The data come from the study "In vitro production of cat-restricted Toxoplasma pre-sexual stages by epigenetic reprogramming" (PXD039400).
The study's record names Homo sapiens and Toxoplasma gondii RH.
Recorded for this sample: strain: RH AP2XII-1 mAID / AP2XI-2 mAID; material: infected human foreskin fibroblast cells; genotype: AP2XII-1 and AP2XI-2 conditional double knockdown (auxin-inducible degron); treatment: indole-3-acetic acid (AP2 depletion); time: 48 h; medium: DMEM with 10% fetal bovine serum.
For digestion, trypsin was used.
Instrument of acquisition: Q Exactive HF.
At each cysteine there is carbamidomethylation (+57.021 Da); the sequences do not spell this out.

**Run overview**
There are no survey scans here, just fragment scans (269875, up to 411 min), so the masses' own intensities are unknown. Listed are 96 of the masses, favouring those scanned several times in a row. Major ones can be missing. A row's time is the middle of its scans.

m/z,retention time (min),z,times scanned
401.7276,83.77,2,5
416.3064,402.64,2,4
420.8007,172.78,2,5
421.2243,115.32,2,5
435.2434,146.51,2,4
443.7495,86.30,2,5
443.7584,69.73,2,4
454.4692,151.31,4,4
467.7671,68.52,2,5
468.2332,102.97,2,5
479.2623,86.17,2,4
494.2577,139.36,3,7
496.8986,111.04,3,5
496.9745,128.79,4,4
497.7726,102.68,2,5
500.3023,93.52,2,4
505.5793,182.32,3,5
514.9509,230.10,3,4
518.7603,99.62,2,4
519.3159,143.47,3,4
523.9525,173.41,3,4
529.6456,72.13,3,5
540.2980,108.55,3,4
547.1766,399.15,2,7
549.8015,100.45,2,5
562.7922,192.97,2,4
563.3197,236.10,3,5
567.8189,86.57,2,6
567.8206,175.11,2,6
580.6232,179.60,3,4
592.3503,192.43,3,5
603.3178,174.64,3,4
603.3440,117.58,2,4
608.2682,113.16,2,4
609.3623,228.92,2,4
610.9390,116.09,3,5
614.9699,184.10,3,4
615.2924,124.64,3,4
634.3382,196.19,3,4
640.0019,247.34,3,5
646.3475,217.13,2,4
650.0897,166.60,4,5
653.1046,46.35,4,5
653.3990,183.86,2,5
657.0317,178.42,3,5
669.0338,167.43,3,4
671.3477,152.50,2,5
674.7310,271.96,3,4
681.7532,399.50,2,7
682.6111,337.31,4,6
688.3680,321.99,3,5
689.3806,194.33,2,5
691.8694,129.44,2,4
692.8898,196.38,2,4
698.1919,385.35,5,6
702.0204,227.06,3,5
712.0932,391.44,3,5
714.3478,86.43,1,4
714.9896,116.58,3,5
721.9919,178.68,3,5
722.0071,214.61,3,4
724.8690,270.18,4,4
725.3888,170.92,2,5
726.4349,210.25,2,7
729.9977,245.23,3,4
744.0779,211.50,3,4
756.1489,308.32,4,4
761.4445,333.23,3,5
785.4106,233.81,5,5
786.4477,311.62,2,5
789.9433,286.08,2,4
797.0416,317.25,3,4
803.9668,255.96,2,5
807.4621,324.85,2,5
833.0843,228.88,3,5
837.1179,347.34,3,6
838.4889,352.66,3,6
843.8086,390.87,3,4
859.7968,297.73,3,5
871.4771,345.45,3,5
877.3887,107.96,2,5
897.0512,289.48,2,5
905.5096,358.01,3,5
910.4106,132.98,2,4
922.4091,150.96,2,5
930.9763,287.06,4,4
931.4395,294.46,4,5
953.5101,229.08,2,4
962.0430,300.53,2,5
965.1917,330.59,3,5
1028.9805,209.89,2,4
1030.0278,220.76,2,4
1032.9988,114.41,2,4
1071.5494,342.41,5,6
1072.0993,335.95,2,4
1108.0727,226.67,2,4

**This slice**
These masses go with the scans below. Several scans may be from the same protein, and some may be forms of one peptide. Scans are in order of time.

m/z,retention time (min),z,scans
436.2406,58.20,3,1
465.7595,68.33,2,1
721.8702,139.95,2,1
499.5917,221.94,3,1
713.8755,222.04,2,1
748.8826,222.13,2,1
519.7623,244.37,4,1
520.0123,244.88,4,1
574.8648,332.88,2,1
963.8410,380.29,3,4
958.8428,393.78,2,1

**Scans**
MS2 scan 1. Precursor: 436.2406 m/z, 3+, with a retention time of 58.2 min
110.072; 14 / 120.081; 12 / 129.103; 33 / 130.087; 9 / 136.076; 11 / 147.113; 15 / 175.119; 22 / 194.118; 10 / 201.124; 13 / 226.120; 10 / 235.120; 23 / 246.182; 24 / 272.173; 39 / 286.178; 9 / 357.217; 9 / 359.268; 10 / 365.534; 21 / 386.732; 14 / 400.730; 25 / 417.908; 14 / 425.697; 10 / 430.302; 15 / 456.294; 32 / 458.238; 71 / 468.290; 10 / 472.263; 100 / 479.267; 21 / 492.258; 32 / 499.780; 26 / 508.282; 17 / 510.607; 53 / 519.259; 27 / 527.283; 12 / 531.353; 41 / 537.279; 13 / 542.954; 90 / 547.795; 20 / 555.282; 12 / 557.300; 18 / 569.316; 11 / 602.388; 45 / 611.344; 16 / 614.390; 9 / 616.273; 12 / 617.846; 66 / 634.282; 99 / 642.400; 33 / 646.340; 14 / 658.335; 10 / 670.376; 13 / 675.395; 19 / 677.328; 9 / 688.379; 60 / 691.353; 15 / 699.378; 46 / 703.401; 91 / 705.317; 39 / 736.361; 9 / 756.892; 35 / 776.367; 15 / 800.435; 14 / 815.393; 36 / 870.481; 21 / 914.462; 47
Matched peaks:
* 147.113 = y1 +K
* 246.182 = y2 +V
* 359.268 = y3 +I
* 430.302 = y4 +A
* 531.353 = y5 +T
* 602.388 = y6 +A
* 519.259 = b5
* 634.282 = b6 +D
* 705.317 = b7 +A
* 776.367 = b8 +A
* 129.103 = y1-H2O
* 130.087 = y1-NH3
* 616.273 = b6-H2O
* 677.328 = a7
* 286.178 = internal TAI
* 357.217 = internal ATAI
* 120.081 = F immonium
Interpretation: KAFGDDAATAIVK
P(correct): 99%

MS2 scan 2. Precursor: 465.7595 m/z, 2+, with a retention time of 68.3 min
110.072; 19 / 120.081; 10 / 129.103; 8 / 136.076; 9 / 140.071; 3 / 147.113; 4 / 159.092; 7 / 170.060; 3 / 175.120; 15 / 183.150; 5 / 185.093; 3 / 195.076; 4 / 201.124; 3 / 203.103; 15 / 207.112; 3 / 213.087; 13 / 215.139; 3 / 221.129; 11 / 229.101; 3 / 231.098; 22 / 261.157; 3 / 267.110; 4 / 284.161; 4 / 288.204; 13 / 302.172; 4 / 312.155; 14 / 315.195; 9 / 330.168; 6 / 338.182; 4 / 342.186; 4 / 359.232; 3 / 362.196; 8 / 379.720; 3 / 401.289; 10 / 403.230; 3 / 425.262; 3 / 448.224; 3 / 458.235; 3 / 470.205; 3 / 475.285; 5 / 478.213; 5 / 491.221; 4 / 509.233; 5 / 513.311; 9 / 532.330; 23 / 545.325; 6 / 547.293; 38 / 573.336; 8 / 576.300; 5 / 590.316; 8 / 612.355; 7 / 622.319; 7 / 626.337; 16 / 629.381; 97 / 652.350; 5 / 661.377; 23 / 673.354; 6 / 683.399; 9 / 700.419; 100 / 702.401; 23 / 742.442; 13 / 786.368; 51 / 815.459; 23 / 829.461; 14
Matched peaks:
* 175.120 = y1 +R
* 288.204 = y2 +L
* 401.289 = y3 +I
* 532.330 = y4 +M
* 629.381 = y5 +P
* 315.195 = y5 2+
* 700.419 = y6 +A
* 829.461 = y7 +E
* 231.098 = b2 +TE
* 612.355 = y5-NH3
* 683.399 = y6-NH3
* 213.087 = b2-H2O
* 203.103 = a2
* 229.101 = internal PM
* 342.186 = internal PMI
Interpretation: TEAPMILR
P(correct): 99%

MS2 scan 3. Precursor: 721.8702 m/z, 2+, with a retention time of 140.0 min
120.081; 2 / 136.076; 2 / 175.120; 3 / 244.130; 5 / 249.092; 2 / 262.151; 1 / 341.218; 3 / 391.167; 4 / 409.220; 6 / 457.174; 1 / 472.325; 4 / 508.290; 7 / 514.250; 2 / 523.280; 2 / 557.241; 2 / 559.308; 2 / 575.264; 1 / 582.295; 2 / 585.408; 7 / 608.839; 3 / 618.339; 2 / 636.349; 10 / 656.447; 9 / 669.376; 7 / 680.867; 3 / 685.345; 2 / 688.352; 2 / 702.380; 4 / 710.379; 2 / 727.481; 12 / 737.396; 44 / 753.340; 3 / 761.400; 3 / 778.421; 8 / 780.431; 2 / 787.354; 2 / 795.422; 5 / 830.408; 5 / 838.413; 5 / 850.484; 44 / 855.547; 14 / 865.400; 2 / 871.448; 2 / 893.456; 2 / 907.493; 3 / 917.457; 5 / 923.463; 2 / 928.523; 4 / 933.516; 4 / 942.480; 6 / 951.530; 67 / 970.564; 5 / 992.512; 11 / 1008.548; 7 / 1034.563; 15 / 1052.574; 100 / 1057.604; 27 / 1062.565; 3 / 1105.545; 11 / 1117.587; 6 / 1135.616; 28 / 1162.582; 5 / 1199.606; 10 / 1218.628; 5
Matched peaks:
* 175.120 = y1 +R
* 262.151 = y2 +S
* 409.220 = y3 +F
* 508.290 = y4 +V
* 636.349 = y5 +Q
* 737.396 = y6 +T
* 850.484 = y7 +L
* 951.530 = y8 +T
* 1052.574 = y9 +T
* 1199.606 = y10 +M[Oxidation]
* 244.130 = b3 +SGV
* 391.167 = b4 +M[Oxidation]
* 618.339 = y5-H2O
* 933.516 = y8-H2O
* 1034.563 = y9-H2O
* 1135.616 = y10-CH4SO
* 1117.587 = b11-CH4SO
* 249.092 = internal M[Oxidation]T
* 120.081 = F immonium
Interpretation: SGVM[Oxidation]TTLTQVFSR
P(correct): 99%

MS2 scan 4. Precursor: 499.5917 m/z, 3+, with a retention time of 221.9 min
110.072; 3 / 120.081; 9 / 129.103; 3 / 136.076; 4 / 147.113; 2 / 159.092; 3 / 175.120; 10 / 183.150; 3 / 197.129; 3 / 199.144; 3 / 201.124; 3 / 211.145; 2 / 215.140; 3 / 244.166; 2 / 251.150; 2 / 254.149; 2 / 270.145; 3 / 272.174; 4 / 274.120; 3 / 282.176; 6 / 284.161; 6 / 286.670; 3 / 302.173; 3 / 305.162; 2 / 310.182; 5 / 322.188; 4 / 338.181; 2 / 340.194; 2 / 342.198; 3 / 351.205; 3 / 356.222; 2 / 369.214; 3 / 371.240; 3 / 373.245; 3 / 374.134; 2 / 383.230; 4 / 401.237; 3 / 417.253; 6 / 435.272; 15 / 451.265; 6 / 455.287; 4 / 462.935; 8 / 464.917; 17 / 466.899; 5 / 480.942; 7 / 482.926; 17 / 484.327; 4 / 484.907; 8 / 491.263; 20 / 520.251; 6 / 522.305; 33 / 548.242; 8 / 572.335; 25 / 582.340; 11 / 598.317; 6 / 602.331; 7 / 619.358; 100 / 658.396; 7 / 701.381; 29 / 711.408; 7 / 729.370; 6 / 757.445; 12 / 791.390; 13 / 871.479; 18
Matched peaks:
* 175.120 = y1 +R
* 338.181 = y2 +Y
* 451.265 = y3 +L
* 522.305 = y4 +A
* 619.358 = y5 +P
* 310.182 = y5 2+
* 602.331 = y5-NH3
* 351.205 = y6-NH3 2+
* 120.081 = F immonium
* 136.076 = Y immonium
* 159.092 = W immonium
Interpretation: ASWTDFAVPALYR
P(correct): 90%

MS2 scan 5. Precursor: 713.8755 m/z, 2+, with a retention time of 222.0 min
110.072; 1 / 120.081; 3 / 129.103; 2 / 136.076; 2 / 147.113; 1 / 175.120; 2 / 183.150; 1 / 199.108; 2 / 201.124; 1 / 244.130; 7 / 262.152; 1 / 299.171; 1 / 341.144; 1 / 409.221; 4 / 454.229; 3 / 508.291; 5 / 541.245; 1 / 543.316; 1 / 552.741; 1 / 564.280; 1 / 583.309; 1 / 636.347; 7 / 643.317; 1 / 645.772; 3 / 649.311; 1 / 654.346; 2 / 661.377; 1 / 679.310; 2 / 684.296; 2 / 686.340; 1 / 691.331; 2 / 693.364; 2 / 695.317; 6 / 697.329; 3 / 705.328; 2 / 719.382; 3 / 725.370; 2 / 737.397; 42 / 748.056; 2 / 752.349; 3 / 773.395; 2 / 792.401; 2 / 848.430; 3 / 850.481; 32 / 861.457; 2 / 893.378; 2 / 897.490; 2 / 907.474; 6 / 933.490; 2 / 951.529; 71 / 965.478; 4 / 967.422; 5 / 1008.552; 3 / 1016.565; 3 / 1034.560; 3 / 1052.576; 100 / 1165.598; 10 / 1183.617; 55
Relative to scan 3, the neutral mass is about 15.99 Da lighter. Shared peaks include that scan's y2, y3, y4, y5, y6, y7, y8 and y9. Shifted by that mass: scan 3's y10 to 1183.617.
Matched peaks:
* 175.120 = y1 +R
* 262.152 = y2 +S
* 409.221 = y3 +F
* 508.291 = y4 +V
* 636.347 = y5 +Q
* 737.397 = y6 +T
* 850.481 = y7 +L
* 951.529 = y8 +T
* 1052.576 = y9 +T
* 1183.617 = y10 +M
* 244.130 = b3 +SGV
* 1165.598 = b11
* 719.382 = y6-H2O
* 1034.560 = y9-H2O
* 583.309 = y10-H2O 2+
* 773.395 = b8-H2O
* 120.081 = F immonium
Interpretation: SGVMTTLTQVFSR
P(correct): 99%

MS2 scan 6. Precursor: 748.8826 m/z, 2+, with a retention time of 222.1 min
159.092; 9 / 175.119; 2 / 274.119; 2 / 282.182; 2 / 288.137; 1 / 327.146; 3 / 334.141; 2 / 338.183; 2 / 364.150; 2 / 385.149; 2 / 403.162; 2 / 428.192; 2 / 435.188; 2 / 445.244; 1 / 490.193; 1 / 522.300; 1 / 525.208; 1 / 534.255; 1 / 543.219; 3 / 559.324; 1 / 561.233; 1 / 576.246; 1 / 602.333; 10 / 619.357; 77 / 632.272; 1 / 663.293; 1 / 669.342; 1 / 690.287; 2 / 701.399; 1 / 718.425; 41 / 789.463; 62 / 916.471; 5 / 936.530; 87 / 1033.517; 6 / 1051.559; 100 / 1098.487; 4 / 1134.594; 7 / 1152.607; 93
Same neutral mass as scan 4, at another charge and at about the same time. The peaks in common include that scan's y1, y2, y4 and y5.
Matched peaks:
* 175.119 = y1 +R
* 338.183 = y2 +Y
* 522.300 = y4 +AL
* 619.357 = y5 +P
* 718.425 = y6 +V
* 789.463 = y7 +A
* 936.530 = y8 +F
* 1051.559 = y9 +D
* 1152.607 = y10 +T
* 561.233 = b5
* 602.333 = y5-NH3
* 701.399 = y6-NH3
* 1134.594 = y10-H2O
* 327.146 = b3-H2O
* 428.192 = b4-H2O
* 543.219 = b5-H2O
* 690.287 = b6-H2O
* 274.119 = internal SW
* 282.182 = internal PAL
* 288.137 = internal WT
* 334.141 = internal DFA
* 364.150 = internal TDF
* 385.149 = internal WTD-H2O
* 403.162 = internal WTD
* 435.188 = internal TDFA
* 445.244 = internal PALY
* 490.193 = internal SWTD
* 159.092 = W immonium
Interpretation: ASWTDFAVPALYR
P(correct): 99%

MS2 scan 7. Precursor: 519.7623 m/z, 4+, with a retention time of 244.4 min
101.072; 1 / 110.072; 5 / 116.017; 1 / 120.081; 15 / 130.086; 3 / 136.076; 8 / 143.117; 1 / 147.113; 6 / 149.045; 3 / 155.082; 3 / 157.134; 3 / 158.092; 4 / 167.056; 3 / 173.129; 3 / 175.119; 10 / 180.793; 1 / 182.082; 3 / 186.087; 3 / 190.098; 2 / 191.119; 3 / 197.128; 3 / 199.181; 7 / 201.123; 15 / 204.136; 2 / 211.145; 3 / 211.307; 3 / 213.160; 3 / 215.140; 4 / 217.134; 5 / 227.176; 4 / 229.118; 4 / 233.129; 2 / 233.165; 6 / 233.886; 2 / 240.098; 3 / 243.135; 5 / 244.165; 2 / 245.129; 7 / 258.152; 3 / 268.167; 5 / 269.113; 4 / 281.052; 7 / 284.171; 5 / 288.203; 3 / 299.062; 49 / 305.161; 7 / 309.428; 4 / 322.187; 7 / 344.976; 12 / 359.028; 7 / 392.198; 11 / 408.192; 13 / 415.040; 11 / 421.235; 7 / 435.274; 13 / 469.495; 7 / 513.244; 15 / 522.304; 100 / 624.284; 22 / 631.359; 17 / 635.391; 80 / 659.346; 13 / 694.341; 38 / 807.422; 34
Matched peaks:
* 147.113 = y1 +K
* 284.171 = y2 +H
* 421.235 = y3 +H
* 694.341 = y5 +CI
* 807.422 = y6 +L
* 408.192 = b3 +YPF
* 130.086 = y1-NH3
* 233.129 = a2
* 392.198 = internal PFF
* 101.072 = Q immonium
* 110.072 = H immonium
* 120.081 = F immonium
* 136.076 = Y immonium
Interpretation: YPFFCAQELLLCIHHK
P(correct): 80%

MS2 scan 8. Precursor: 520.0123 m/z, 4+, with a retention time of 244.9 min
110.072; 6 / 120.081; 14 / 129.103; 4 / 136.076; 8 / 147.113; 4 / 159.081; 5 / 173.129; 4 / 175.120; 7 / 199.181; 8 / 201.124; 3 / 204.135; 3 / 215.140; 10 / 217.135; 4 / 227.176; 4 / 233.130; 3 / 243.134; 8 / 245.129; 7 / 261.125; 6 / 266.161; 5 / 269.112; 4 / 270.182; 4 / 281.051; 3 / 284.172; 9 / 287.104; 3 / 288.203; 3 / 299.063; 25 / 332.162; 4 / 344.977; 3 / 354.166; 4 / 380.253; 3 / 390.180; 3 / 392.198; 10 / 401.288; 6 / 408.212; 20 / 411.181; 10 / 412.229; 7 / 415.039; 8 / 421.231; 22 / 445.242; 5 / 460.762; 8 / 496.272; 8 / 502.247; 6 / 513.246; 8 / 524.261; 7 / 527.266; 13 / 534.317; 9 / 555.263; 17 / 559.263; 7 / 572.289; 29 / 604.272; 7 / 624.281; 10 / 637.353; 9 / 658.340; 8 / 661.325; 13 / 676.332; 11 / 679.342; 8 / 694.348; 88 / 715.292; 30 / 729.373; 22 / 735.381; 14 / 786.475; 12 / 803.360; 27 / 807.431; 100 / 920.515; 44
Matched peaks:
* 147.113 = y1 +K
* 284.172 = y2 +H
* 421.231 = y3 +H
* 534.317 = y4 +I
* 694.348 = y5 +C
* 807.431 = y6 +L
* 920.515 = y7 +L
* 460.762 = y7 2+
* 261.125 = b2 +YP
* 555.263 = b4 +FF
* 715.292 = b5 +C
* 129.103 = y1-H2O
* 266.161 = y2-H2O
* 390.180 = b3-H2O
* 233.130 = a2
* 527.266 = a4
* 199.181 = internal LL-CO
* 215.140 = internal EL-CO
* 217.135 = internal PF-CO
* 227.176 = internal LL
* 243.134 = internal EL
* 245.129 = internal PF
* 392.198 = internal PFF
* 411.181 = internal CIH
* 110.072 = H immonium
* 120.081 = F immonium
* 136.076 = Y immonium
Interpretation: YPFFCAQELLLCIHHK as its M+1 isotope
P(correct): 99%

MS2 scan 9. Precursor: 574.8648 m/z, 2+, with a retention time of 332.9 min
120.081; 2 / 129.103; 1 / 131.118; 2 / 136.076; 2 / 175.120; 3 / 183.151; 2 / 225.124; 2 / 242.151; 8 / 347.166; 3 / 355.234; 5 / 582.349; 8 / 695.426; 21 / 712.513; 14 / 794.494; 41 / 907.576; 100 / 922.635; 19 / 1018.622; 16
Matched peaks:
* 175.120 = y1 +R
* 695.426 = y5
* 794.494 = y6 +V
* 907.576 = y7 +L
* 242.151 = b2 +LQ
* 355.234 = b3 +L
* 1018.622 = y8-NH3
* 225.124 = b2-NH3
* 120.081 = F immonium
Interpretation: LQLVLFLFR
P(correct): 99%

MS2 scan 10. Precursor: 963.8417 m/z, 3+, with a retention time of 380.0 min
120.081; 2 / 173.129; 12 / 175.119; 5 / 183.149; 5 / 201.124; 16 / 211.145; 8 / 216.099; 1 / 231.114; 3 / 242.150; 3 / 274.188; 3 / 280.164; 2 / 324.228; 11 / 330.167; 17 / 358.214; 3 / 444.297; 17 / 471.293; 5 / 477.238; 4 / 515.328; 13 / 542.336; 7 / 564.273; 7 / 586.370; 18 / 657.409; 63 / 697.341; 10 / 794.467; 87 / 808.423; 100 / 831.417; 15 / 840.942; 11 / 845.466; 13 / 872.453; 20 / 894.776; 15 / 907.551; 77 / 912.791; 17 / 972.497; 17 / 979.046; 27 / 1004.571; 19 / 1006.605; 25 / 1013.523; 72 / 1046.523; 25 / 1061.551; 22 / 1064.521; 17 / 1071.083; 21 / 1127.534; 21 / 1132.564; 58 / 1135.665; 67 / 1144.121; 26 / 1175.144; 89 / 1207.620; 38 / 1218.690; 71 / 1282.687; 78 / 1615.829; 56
Matched peaks:
* 175.119 = y1 +R
* 274.188 = y2 +V
* 444.297 = y4 +GI
* 515.328 = y5 +A
* 586.370 = y6 +A
* 657.409 = y7 +A
* 794.467 = y8 +H
* 907.551 = y9 +L
* 1006.605 = y10 +V
* 1135.665 = y11 +E
* 1282.687 = y12 +M[Oxidation]
* 872.453 = y16 2+
* 201.124 = b2 +SL
* 330.167 = b3 +E
* 477.238 = b4 +F
* 173.129 = a2
* 242.150 = internal AGI
* 324.228 = internal PLL
* 358.214 = internal FPL
* 542.336 = internal PLLFA
* 120.081 = F immonium
Interpretation: SLEFPLLFAQSM[Oxidation]QVM[Oxidation]EVLHAAAGIVR
P(correct): 99%

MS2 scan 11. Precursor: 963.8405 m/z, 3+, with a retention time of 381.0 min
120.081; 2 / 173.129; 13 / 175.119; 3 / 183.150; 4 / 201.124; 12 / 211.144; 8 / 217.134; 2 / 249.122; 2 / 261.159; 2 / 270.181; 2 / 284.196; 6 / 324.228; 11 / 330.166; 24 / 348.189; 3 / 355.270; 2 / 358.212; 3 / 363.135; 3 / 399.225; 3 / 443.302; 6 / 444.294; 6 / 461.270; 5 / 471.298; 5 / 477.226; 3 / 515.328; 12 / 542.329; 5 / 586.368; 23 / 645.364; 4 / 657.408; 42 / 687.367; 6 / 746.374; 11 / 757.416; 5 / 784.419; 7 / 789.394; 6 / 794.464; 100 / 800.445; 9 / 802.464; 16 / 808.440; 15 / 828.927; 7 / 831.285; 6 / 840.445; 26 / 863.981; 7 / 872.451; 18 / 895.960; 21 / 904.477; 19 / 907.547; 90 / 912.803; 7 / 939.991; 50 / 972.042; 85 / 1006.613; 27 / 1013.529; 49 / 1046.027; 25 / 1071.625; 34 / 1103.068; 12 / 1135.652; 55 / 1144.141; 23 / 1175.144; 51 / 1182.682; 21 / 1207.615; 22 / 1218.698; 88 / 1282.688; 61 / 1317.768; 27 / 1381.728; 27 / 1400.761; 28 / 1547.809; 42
The same precursor as scan 10. Recurring here: that scan's y6, y7, y8, y9, y10, y11, y12 and y16 2+.
Matched peaks:
* 175.119 = y1 +R
* 444.294 = y4 +GIV
* 515.328 = y5 +A
* 586.368 = y6 +A
* 657.408 = y7 +A
* 794.464 = y8 +H
* 907.547 = y9 +L
* 1006.613 = y10 +V
* 1135.652 = y11 +E
* 1282.688 = y12 +M[Oxidation]
* 828.927 = y15 2+ +M[Oxidation]QV
* 872.451 = y16 2+ +S
* 201.124 = b2 +SL
* 330.166 = b3 +E
* 477.226 = b4 +F
* 687.367 = b6 +PL
* 800.445 = b7 +L
* 1218.698 = y12-CH4SO
* 1317.768 = y13-CH4SO
* 840.445 = y16-CH4SO 2+
* 173.129 = a2
* 270.181 = internal GIV
* 324.228 = internal PLL
* 358.212 = internal FPL
* 363.135 = internal QSM[Oxidation]
* 471.298 = internal FPLL
* 120.081 = F immonium
Interpretation: SLEFPLLFAQSM[Oxidation]QVM[Oxidation]EVLHAAAGIVR
P(correct): 99%

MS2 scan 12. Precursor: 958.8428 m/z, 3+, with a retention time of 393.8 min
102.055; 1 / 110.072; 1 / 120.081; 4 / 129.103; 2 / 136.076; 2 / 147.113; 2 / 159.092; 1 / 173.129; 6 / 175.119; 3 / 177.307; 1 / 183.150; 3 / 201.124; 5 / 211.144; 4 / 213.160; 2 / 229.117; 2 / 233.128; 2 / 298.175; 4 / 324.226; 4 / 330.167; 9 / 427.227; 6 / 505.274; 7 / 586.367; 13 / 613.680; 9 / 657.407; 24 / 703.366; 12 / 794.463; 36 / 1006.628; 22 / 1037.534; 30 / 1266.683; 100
Matched peaks:
* 175.119 = y1 +R
* 586.367 = y6
* 657.407 = y7 +A
* 794.463 = y8 +H
* 1006.628 = y10 +VL
* 1037.534 = y19 2+
* 201.124 = b2 +SL
* 330.167 = b3 +E
* 173.129 = a2
* 183.150 = internal PL-CO
* 211.144 = internal PL
* 213.160 = internal VL
* 229.117 = internal EV
* 102.055 = E immonium
* 110.072 = H immonium
* 120.081 = F immonium
Interpretation: SLEFPLLFAQSM[Oxidation]QVMEVLHAAAGIVR as its M+1 isotope
P(correct): 75%
Competing matches: SLEFPLLFAQSMQVM[Oxidation]EVLHAAAGIVR as its M+1 isotope (confidence 15%)
These differ only in where the modification sits.

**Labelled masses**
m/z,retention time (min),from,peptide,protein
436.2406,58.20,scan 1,KAFGDDAATAIVK,very-long-chain (3R)-3-hydroxyacyl-CoA dehydratase (B6K8J7)
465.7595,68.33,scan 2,TEAPMILR,very-long-chain (3R)-3-hydroxyacyl-CoA dehydratase (B6K8J7)
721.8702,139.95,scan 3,SGVM[Oxidation]TTLTQVFSR,very-long-chain (3R)-3-hydroxyacyl-CoA dehydratase (B6K8J7)
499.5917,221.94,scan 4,ASWTDFAVPALYR,very-long-chain (3R)-3-hydroxyacyl-CoA dehydratase (B6K8J7)
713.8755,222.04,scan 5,SGVMTTLTQVFSR,very-long-chain (3R)-3-hydroxyacyl-CoA dehydratase (B6K8J7)
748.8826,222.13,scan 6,ASWTDFAVPALYR,very-long-chain (3R)-3-hydroxyacyl-CoA dehydratase (B6K8J7)
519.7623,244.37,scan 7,YPFFCAQELLLCIHHK (uncertain),"very-long-chain (3R)-3-hydroxyacyl-CoA dehydratase (B6K8J7), if the peptide is right"
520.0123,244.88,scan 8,YPFFCAQELLLCIHHK as its M+1 isotope,very-long-chain (3R)-3-hydroxyacyl-CoA dehydratase (B6K8J7)
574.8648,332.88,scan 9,LQLVLFLFR,very-long-chain (3R)-3-hydroxyacyl-CoA dehydratase (B6K8J7)
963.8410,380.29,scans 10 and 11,SLEFPLLFAQSM[Oxidation]QVM[Oxidation]EVLHAAAGIVR,very-long-chain (3R)-3-hydroxyacyl-CoA dehydratase (B6K8J7)
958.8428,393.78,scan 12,SLEFPLLFAQSM[Oxidation]QVMEVLHAAAGIVR as its M+1 isotope (site uncertain),very-long-chain (3R)-3-hydroxyacyl-CoA dehydratase (B6K8J7)

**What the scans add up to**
- Scans 1, 2, 3, 4, 5, 6, 8, 9, 10, 11 and 12: 7 peptides of very-long-chain (3R)-3-hydroxyacyl-CoA dehydratase (BN1205_095400, B6K8J7, Toxoplasma gondii). These scans cover residues 55-115, 141-156, 160-172 and 175-182 of its 274 residues. Scan 7 may belong here too.